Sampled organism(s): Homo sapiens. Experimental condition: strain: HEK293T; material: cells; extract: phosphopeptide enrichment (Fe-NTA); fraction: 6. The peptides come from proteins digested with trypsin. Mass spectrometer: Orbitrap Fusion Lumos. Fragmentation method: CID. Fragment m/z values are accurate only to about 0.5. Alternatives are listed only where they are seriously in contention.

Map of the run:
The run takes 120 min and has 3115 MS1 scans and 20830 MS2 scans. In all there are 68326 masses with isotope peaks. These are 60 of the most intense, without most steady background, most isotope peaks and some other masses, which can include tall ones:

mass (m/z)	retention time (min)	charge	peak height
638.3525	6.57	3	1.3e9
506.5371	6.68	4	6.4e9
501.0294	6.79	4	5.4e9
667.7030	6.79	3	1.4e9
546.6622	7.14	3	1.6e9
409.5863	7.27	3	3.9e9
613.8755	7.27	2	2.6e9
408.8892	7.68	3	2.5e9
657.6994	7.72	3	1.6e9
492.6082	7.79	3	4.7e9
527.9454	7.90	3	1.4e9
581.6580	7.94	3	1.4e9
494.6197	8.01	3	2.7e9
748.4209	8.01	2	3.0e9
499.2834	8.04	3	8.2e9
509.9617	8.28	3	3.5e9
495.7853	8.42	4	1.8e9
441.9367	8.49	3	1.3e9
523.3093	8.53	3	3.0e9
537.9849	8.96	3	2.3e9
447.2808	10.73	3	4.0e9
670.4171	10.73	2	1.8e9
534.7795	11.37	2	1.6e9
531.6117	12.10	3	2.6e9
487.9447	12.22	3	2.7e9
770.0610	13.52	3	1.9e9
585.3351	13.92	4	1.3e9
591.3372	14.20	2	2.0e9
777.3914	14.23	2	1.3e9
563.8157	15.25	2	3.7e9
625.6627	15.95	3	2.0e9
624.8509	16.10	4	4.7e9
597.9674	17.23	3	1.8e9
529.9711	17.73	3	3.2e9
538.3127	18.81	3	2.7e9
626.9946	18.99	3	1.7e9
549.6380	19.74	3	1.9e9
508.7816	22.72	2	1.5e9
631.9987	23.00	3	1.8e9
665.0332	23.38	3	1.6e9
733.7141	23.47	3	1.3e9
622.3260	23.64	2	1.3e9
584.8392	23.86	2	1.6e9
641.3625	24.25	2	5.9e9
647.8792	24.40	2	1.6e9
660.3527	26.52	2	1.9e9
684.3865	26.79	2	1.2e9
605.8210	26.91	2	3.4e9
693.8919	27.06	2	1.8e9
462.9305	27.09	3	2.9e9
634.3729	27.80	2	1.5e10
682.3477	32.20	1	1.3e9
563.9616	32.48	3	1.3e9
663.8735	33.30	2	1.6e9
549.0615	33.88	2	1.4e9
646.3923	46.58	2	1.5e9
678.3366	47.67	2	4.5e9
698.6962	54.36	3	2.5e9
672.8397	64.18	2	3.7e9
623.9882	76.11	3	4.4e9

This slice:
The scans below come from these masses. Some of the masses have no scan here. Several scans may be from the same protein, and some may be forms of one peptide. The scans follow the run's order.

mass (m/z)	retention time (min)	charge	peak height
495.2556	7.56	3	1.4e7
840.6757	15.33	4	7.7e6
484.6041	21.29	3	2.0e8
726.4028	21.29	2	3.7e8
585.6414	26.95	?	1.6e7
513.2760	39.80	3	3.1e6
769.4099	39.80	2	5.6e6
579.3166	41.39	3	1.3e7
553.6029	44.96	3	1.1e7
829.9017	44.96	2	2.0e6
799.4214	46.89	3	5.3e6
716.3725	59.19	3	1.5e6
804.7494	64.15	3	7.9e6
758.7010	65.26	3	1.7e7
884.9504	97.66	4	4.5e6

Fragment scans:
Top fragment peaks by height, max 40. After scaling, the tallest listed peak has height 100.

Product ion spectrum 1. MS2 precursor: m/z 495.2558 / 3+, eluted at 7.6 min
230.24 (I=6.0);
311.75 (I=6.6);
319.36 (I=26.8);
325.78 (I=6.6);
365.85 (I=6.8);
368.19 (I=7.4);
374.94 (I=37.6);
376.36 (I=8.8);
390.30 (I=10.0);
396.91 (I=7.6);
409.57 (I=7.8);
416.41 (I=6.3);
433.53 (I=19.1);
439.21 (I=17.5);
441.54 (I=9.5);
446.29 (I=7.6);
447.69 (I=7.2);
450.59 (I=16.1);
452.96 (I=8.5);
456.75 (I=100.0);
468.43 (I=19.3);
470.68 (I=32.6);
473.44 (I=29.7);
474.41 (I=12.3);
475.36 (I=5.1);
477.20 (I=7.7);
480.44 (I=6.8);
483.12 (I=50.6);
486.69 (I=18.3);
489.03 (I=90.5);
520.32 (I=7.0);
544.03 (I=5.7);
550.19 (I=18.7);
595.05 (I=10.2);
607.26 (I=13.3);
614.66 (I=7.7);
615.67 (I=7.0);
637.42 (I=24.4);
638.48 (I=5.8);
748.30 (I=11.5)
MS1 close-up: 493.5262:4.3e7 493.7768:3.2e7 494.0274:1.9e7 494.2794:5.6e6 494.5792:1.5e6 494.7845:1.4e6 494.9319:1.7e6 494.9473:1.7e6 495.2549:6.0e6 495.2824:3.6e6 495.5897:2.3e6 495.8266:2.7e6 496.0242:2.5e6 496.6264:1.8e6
Peak annotations:
376.36 y1 +K[+229.1629]
433.53 y2 +G
520.32 y3 +S
468.43 b2 +[+229.1629]-TH
748.30 b4 +S[+79.9663]I
374.94 b4^2+
439.21 b5^2+ +E
483.12 b6^2+ +S
325.78 b4-98^2+
390.30 b5-98^2+
477.20 b7-98^2+
607.26 a3 or y4
Candidate: [+229.1629]-THS[+79.9663]IESSGK[+229.1629]
Match confidence: 0.80
Also possible: [+229.1629]-T[+79.9663]HSIESSGK[+229.1629], probability 0.15
The fragments leave the site open.
Source protein: Dual specificity mitogen-activated protein kinase kinase 4 (MAP2K4, P45985)

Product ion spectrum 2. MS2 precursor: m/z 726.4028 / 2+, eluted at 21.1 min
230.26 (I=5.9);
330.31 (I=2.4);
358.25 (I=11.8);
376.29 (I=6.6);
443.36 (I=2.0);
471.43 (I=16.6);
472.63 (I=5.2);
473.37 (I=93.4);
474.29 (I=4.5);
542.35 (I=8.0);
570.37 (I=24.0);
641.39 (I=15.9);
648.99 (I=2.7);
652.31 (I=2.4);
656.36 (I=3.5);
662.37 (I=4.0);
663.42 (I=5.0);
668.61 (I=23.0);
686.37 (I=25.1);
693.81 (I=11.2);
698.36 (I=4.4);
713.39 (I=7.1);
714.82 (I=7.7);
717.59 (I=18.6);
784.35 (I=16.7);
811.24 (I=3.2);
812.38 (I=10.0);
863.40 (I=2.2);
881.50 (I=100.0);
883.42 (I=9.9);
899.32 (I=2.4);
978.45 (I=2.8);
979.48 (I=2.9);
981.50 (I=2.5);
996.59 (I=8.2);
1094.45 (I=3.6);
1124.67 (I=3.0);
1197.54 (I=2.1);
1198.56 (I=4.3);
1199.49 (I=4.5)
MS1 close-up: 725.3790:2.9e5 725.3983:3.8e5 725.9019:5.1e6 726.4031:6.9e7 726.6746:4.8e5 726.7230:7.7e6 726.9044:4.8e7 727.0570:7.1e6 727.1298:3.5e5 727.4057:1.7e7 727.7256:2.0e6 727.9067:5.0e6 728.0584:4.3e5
Peak annotations:
376.29 y1 +K[+229.1629]
473.37 y2 +P
981.50 y7
1094.45 y8 +L
358.25 b1 +[+229.1629]-Q
471.43 b2 +L
570.37 b3 +V
641.39 b4 +A
698.36 b5 +G
812.38 b6 +N
979.48 b7 +S[+79.9663]
656.36 y4-98
713.39 y5-98
784.35 y6-98
883.42 y7-98
996.59 y8-98
881.50 b7-98
978.45 b8-98
330.31 a1
443.36 a2
717.59 parent-18^2+
474.29 y2 isotope
Candidate: [+229.1629]-QLVAGNS[+79.9663]PK[+229.1629]
Match confidence: 0.99
Also possible: nothing close
Source protein: Ribosomal RNA processing protein 36 homolog (RRP36, Q96EU6)

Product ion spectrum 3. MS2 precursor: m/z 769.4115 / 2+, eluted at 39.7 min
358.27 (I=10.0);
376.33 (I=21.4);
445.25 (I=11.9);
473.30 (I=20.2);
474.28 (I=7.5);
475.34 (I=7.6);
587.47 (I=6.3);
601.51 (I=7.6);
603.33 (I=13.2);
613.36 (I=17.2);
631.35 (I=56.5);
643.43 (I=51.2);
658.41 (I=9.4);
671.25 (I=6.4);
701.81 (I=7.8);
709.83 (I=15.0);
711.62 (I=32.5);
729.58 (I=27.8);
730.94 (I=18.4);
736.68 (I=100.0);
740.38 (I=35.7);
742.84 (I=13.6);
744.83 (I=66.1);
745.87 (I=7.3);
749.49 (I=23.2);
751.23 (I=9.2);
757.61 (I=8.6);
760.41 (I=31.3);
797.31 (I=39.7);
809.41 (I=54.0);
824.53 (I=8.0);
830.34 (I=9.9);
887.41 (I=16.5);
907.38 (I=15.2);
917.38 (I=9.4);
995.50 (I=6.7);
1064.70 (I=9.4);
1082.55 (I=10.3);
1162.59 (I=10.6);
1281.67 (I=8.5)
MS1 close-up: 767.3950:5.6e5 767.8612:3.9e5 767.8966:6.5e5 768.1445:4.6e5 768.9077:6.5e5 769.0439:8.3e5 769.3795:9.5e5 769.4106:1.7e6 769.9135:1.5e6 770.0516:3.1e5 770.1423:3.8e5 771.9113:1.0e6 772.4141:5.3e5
Peak annotations:
376.33 y1 +K[+229.1629]
475.34 y2 +V
643.43 y4 +PA
907.38 y6 +PS[+79.9663]
358.27 b1 +[+229.1629]-Q
445.25 b2 +S
631.35 b3 +W
1162.59 b8
809.41 y6-98
995.50 y7-98
1082.55 y8-98
613.36 b3-18
797.31 b5-98
1064.70 b8-98
603.33 a3
760.41 parent-18^2+
Candidate: [+229.1629]-QSWPS[+79.9663]PAVK[+229.1629]
Match confidence: 0.99
Also possible: nothing close
Source protein: Ankyrin repeat and LEM domain-containing protein 2 (ANKLE2, Q86XL3)

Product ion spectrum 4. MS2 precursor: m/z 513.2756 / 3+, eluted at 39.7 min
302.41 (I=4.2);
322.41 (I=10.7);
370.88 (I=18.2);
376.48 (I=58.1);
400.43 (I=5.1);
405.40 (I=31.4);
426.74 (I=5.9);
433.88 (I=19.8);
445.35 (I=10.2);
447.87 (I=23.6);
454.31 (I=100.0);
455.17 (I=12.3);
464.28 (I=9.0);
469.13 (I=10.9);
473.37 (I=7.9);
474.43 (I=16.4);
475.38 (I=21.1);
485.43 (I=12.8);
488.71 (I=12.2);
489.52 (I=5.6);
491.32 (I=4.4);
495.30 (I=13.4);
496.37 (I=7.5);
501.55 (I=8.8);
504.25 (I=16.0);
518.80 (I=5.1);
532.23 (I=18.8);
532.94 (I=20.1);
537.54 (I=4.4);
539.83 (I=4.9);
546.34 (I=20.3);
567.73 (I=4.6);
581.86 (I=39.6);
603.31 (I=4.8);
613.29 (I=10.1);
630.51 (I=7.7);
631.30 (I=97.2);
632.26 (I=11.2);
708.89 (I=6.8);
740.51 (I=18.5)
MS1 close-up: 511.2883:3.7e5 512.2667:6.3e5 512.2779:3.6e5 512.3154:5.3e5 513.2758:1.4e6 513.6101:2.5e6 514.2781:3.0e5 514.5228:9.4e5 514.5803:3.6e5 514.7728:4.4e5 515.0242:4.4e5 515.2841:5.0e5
The same neutral mass as scan 3, in a different charge state and at about the same time. The peaks in common include that scan's b2, b3, y1 and y2.
Peak annotations:
376.48 y1 +K[+229.1629]
475.38 y2 +V
546.34 y3 +A
322.41 y4^2+ +P
454.31 y6^2+ +PS[+79.9663]
445.35 b2 +[+229.1629]-QS
631.30 b3 +W
532.23 b7^2+
581.86 b8^2+ +V
613.29 b3-18
447.87 b6-98^2+
603.31 a3
405.40 y6-98^2+ or y5^2+
632.26 b3 isotope
Candidate: [+229.1629]-QSWPS[+79.9663]PAVK[+229.1629]
Match confidence: 0.99
Also possible: nothing close
Source protein: Ankyrin repeat and LEM domain-containing protein 2 (ANKLE2, Q86XL3)

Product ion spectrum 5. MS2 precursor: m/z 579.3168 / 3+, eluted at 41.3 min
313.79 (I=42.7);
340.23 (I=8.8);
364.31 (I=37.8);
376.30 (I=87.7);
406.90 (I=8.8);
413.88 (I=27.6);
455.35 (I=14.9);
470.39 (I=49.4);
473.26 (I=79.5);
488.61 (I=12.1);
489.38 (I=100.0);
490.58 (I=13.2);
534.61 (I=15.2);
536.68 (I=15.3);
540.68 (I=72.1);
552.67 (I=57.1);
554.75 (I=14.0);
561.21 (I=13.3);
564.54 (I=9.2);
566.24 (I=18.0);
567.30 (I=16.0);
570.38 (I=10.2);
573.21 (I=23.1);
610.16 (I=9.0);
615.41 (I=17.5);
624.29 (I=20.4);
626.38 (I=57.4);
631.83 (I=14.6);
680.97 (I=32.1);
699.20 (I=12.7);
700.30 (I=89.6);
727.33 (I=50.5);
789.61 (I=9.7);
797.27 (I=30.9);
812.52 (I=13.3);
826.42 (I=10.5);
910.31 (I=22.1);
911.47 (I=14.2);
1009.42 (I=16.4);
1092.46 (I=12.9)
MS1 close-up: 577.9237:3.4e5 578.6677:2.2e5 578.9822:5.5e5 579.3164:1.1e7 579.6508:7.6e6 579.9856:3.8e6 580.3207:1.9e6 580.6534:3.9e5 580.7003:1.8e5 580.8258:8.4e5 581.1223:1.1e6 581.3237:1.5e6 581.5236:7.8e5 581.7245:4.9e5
Peak annotations:
376.30 y1 +K[+229.1629]
489.38 y2 +L
626.38 y3 +H
727.33 y4 +T
364.31 y4^2+
826.42 y5 +V
413.88 y5^2+
470.39 y6^2+ +L
534.61 y7^2+ +E
797.27 b5
910.31 b6 +L
1009.42 b7 +V
624.29 b9^2+ +TH
680.97 b10^2+ +L
473.26 b3-98
570.38 b4-98
406.90 b6-98^2+
1092.46 b8-18
615.41 b9-18^2+
631.83 b10-98^2+
313.79 y3^2+ or y6^3+
Candidate: [+229.1629]-SSS[+79.9663]PELVTHLK[+229.1629]
Match confidence: 0.65
Also possible: [+229.1629]-SS[+79.9663]SPELVTHLK[+229.1629], probability 0.25; [+229.1629]-S[+79.9663]SSPELVTHLK[+229.1629], probability 0.10
The fragments leave the site open.
Source protein: Rho GTPase-activating protein 1 (ARHGAP1, Q07960)

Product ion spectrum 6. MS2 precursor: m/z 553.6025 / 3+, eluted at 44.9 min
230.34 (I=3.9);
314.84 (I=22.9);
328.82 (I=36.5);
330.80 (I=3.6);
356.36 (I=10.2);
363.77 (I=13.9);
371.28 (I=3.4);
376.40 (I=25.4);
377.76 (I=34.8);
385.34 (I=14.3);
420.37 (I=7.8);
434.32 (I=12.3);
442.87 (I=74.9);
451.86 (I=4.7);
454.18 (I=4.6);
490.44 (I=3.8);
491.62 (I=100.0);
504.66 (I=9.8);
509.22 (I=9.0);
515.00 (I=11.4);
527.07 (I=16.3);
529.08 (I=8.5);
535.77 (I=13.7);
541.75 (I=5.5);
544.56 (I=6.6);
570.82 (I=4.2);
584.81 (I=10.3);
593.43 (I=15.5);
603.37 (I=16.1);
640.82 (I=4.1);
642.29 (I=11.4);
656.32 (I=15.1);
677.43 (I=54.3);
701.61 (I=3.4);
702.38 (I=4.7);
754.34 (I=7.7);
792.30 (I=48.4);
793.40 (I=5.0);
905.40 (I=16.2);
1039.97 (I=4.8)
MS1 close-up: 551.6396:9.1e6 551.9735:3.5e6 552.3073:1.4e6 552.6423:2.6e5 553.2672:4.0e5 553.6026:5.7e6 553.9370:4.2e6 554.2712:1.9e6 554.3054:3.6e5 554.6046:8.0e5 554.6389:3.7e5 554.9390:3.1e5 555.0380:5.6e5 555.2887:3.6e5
Peak annotations:
376.40 y1 +K[+229.1629]
677.43 y3 +WD
792.30 y4 +D
905.40 y5 +L
603.37 y7^2+ +YH
454.18 b2 +[+229.1629]-GS[+79.9663]
754.34 b4 +YH
377.76 b4^2+
434.32 b5^2+ +L
584.81 b7^2+ +DW
642.29 b8^2+ +D
356.36 b2-98
656.32 b4-98
328.82 b4-98^2+
385.34 b5-98^2+
442.87 b6-98^2+
535.77 b7-98^2+
593.43 b8-98^2+
491.62 b6^2+ or y2
793.40 y4 isotope
Candidate: [+229.1629]-GS[+79.9663]YHLDWDK[+229.1629]
Match confidence: 0.99
Also possible: nothing close
Source protein: Transforming acidic coiled-coil-containing protein 3 (TACC3, Q9Y6A5)

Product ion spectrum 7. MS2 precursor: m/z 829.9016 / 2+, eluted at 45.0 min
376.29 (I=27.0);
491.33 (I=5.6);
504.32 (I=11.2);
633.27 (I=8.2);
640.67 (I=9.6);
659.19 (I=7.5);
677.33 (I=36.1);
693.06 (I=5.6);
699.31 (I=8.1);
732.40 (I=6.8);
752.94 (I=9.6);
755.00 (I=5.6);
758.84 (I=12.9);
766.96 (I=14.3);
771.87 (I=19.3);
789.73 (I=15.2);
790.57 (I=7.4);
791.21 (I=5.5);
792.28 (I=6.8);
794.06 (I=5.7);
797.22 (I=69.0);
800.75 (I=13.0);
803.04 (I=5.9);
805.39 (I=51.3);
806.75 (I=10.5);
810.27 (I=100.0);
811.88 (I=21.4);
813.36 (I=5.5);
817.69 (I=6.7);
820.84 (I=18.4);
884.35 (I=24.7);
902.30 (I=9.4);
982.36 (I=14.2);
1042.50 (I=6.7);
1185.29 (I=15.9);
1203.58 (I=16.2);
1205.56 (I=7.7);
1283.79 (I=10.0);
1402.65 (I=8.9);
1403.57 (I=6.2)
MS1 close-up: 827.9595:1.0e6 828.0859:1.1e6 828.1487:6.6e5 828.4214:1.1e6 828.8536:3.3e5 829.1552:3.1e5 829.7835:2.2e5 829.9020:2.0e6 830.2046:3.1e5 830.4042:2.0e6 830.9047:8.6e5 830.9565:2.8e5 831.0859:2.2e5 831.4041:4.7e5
Same neutral mass as scan 6, at another charge and at about the same time. Recurring here: that scan's y1, y3 and y4.
Peak annotations:
376.29 y1 +K[+229.1629]
491.33 y2 +D
677.33 y3 +W
792.28 y4 +D
1042.50 y6 +HL
1205.56 y7 +Y
982.36 b6
659.19 y3-18
884.35 b6-98
820.84 parent-18^2+
Candidate: [+229.1629]-GS[+79.9663]YHLDWDK[+229.1629]
Match confidence: 0.98
Also possible: nothing close
Source protein: Transforming acidic coiled-coil-containing protein 3 (TACC3, Q9Y6A5)

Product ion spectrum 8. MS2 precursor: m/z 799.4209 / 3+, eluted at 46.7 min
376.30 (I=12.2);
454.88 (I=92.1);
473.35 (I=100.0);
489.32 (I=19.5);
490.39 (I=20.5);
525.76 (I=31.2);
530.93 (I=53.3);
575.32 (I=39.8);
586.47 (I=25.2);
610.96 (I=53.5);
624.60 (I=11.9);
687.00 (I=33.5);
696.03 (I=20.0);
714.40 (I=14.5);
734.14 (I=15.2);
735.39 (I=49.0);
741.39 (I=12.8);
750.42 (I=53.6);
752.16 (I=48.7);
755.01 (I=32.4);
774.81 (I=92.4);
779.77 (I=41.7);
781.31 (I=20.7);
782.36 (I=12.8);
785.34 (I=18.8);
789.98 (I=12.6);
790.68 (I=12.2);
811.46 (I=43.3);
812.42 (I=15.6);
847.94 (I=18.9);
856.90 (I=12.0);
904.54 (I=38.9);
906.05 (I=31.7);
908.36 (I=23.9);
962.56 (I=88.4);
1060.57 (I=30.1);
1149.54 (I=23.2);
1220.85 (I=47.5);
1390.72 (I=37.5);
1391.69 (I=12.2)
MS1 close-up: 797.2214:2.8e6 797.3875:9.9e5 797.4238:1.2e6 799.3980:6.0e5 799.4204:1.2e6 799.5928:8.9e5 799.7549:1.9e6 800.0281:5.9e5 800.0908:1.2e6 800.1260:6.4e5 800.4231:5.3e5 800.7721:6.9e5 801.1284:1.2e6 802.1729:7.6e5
Peak annotations:
376.30 y1 +K[+229.1629]
473.35 y2 +P
586.47 y3 +I
714.40 y5 +GA
624.60 y10^2+
490.39 b8^2+
525.76 b9^2+ +A
1149.54 b10 +V
575.32 b10^2+
610.96 b11^2+ +A
906.05 b17^2+
962.56 b18^2+ +I
489.32 y8-98^2+
856.90 b17-98^2+
454.88 b7^2+ or y7^2+
696.03 b13-98^2+ or y13-98^2+
811.46 y6 or b6
908.36 b7 or y7
1390.72 b13-98 or y13-98
Candidate: [+229.1629]-HGGVC[+57.0215]APAAVATS[+79.9663]PPGAIPK[+229.1629]
Match confidence: 0.95
Also possible: nothing close
Source protein: Transforming acidic coiled-coil-containing protein 3 (TACC3, Q9Y6A5)

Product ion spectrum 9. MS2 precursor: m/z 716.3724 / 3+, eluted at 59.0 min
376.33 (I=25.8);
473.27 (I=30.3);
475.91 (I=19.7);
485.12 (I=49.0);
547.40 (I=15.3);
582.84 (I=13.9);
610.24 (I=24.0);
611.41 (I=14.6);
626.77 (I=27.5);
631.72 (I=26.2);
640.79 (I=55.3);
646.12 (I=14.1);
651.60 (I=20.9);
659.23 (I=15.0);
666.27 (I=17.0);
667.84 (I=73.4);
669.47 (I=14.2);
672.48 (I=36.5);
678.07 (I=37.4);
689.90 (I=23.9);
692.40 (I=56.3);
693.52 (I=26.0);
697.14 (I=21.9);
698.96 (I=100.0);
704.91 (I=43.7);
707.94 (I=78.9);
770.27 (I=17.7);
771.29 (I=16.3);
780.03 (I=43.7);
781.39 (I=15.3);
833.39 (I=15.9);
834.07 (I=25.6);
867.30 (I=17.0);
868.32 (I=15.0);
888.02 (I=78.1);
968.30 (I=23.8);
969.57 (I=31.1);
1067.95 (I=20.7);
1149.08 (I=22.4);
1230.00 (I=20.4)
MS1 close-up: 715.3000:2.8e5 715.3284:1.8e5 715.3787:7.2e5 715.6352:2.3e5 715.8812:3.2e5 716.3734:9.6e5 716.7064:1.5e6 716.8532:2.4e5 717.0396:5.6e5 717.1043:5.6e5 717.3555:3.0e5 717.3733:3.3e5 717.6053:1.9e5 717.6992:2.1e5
Peak annotations:
473.27 y4
610.24 y5 +H
780.03 y7 +GL
485.12 y9^2+ +TS
667.84 b3 +[+229.1629]-EQT[+79.9663]
582.84 y11-18^2+
770.27 b5-98
640.79 b9^2+ or y12^2+
867.30 y8 or b6-98
968.30 y9 or b7-98
Candidate: [+229.1629]-EQT[+79.9663]LSPTITSGLHNIAR
Match confidence: 0.60
Also possible: [+229.1629]-EQTLS[+79.9663]PTITSGLHNIAR, probability 0.30
The fragments leave the site open.
Source protein: Protein transport protein Sec31A (SEC31A, O94979)

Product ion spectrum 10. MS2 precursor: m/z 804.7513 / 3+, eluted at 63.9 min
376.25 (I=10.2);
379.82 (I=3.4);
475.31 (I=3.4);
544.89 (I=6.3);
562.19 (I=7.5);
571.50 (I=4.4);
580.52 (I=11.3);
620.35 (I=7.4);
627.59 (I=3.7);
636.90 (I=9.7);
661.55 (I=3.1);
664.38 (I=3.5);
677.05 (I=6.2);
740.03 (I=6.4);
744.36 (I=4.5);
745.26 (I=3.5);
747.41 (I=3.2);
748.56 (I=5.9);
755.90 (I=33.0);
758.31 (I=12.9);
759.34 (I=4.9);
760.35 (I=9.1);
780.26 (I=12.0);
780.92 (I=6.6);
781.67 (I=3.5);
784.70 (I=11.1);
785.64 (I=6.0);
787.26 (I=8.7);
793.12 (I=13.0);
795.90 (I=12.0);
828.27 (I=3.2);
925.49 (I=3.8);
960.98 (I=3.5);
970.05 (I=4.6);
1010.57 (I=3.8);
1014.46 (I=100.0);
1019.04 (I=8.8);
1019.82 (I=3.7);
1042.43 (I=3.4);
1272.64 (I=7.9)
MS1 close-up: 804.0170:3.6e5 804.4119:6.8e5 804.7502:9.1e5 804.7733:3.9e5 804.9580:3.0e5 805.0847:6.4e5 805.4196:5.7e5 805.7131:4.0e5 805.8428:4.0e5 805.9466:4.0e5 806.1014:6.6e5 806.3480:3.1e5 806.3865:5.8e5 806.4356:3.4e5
Peak annotations:
376.25 y1 +K[+229.1629]
475.31 y2 +V
661.55 y4 +DA
758.31 y5 +P
379.82 y5^2+
925.49 y6 +S[+79.9663]
580.52 b9^2+
1272.64 b10 +I
636.90 b10^2+
744.36 b12^2+ +NT
1019.04 b17^2+
1042.43 y8-98
759.34 y5 isotope
Candidate: [+229.1629]-SNSLSEQLAINTS[+79.9663]PDAVK[+229.1629]
Match confidence: 0.90
Also possible: nothing close
Source protein: FK506-binding protein 15 (FKBP15, Q5T1M5)

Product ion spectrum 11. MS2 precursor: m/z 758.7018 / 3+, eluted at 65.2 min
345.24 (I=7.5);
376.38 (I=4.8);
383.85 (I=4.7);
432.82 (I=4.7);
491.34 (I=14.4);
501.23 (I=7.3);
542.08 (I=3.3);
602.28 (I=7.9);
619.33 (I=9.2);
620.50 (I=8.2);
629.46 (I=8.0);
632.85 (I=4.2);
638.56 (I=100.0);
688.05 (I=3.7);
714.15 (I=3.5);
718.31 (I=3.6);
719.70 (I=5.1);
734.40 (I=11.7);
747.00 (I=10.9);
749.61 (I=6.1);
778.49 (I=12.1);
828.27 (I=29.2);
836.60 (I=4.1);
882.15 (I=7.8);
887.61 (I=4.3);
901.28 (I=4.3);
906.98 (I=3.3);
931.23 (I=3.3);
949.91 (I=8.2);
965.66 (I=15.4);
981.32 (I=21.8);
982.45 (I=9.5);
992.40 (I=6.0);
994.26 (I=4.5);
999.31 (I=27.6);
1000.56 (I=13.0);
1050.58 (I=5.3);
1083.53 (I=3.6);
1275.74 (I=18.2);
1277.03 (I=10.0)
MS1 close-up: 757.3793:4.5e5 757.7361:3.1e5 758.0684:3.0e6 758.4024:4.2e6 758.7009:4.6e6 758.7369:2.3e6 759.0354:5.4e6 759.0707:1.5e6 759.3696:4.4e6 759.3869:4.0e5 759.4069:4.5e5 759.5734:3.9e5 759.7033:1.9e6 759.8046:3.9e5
Peak annotations:
345.24 y3 +GIR
501.23 y5 +GV
602.28 y6 +T
992.40 y9 +DQF
1275.74 y12 +PSV
638.56 y12^2+
688.05 y13^2+ +V
999.31 b8
965.66 b17^2+
1050.58 b19^2+ +GI
981.32 b8-18
632.85 b11-18^2+
906.98 b16-18^2+
828.27 b14-18^2+ or b14-17^2+
982.45 b8-18 isotope
Candidate: [+229.1629]-GSGSQS[+79.9663]SVPSVDQFTGVGIR
Match confidence: 0.40
Also possible: [+229.1629]-GSGS[+79.9663]QSSVPSVDQFTGVGIR, probability 0.30; [+229.1629]-GS[+79.9663]GSQSSVPSVDQFTGVGIR, probability 0.15; [+229.1629]-GSGSQSS[+79.9663]VPSVDQFTGVGIR, probability 0.05
The fragments leave the site open.
Source protein: Structural maintenance of chromosomes protein 3 (SMC3, Q9UQE7)

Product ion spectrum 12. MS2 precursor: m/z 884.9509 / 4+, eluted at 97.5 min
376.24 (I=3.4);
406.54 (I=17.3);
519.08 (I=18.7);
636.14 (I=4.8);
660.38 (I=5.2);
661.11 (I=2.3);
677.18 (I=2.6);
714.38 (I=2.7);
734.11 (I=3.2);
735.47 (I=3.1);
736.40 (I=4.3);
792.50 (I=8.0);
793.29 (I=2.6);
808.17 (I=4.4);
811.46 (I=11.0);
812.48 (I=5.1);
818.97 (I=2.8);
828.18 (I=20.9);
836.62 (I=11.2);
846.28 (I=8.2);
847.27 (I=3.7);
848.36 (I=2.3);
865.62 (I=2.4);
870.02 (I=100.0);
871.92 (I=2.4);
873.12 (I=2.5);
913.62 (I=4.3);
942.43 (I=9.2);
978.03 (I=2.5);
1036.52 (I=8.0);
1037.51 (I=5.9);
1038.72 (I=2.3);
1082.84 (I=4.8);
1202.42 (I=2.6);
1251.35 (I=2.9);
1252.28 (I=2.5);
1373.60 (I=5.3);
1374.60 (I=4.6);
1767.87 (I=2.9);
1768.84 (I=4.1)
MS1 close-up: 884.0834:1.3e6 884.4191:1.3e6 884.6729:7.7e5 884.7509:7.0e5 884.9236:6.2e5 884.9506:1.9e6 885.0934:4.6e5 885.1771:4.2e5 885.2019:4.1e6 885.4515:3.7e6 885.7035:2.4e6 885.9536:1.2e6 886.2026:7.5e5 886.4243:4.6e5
Peak annotations:
376.24 y1 +K[+229.1629]
714.38 y4 +PQL
811.46 y5 +P
406.54 y5^2+
1036.52 y7 +PQ
519.08 y7^2+
660.38 y10^2+ +PGE
942.43 y15^2+
846.28 b6
1373.60 b11
792.50 b13^2+ +PL
828.18 b14^2+ +A
1767.87 b15 +L
836.62 y14-98^2+
818.97 b14-18^2+
812.48 y5 isotope
847.27 b6 isotope
1037.51 y7 isotope
1374.60 b11 isotope
Candidate: [+229.1629]-LSLTSDPEEGDPLALGPES[+79.9663]PGEPQPPQLK[+229.1629]
Match confidence: 0.90
Also possible: nothing close
Source protein: FK506-binding protein 15 (FKBP15, Q5T1M5)

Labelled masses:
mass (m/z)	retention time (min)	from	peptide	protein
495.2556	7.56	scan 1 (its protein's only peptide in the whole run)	[+229.1629]-THS[+79.9663]IESSGK[+229.1629] (site uncertain)	MAP2K4 (rests on one peptide)
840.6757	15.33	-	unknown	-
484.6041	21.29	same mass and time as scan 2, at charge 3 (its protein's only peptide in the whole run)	[+229.1629]-QLVAGNS[+79.9663]PK[+229.1629]	RRP36 (rests on one peptide)
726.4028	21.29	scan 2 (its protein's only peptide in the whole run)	[+229.1629]-QLVAGNS[+79.9663]PK[+229.1629]	RRP36 (rests on one peptide)
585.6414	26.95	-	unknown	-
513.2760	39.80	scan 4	[+229.1629]-QSWPS[+79.9663]PAVK[+229.1629]	ANKLE2
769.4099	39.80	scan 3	[+229.1629]-QSWPS[+79.9663]PAVK[+229.1629]	ANKLE2
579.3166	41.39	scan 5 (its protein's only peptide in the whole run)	[+229.1629]-SSS[+79.9663]PELVTHLK[+229.1629] (site uncertain)	ARHGAP1 (rests on one peptide)
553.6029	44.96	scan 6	[+229.1629]-GS[+79.9663]YHLDWDK[+229.1629]	TACC3
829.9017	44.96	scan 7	[+229.1629]-GS[+79.9663]YHLDWDK[+229.1629]	TACC3
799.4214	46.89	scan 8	[+229.1629]-HGGVC[+57.0215]APAAVATS[+79.9663]PPGAIPK[+229.1629]	TACC3
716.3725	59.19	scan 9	[+229.1629]-EQT[+79.9663]LSPTITSGLHNIAR (site uncertain)	SEC31A
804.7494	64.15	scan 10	[+229.1629]-SNSLSEQLAINTS[+79.9663]PDAVK[+229.1629]	FKBP15
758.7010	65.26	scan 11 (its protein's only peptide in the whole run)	[+229.1629]-GSGSQS[+79.9663]SVPSVDQFTGVGIR (site uncertain)	SMC3 (rests on one peptide)
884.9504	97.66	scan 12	[+229.1629]-LSLTSDPEEGDPLALGPES[+79.9663]PGEPQPPQLK[+229.1629]	FKBP15

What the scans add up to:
- Scans 6, 7 and 8: 2 peptides of Transforming acidic coiled-coil-containing protein 3 (TACC3, Q9Y6A5). These scans cover residues 238-257 and 401-409 of its 838 residues.
- Scans 10 and 12: 2 peptides of FK506-binding protein 15 (FKBP15, Q5T1M5). These scans cover residues 344-361 and 1096-1124 of its 1219 residues.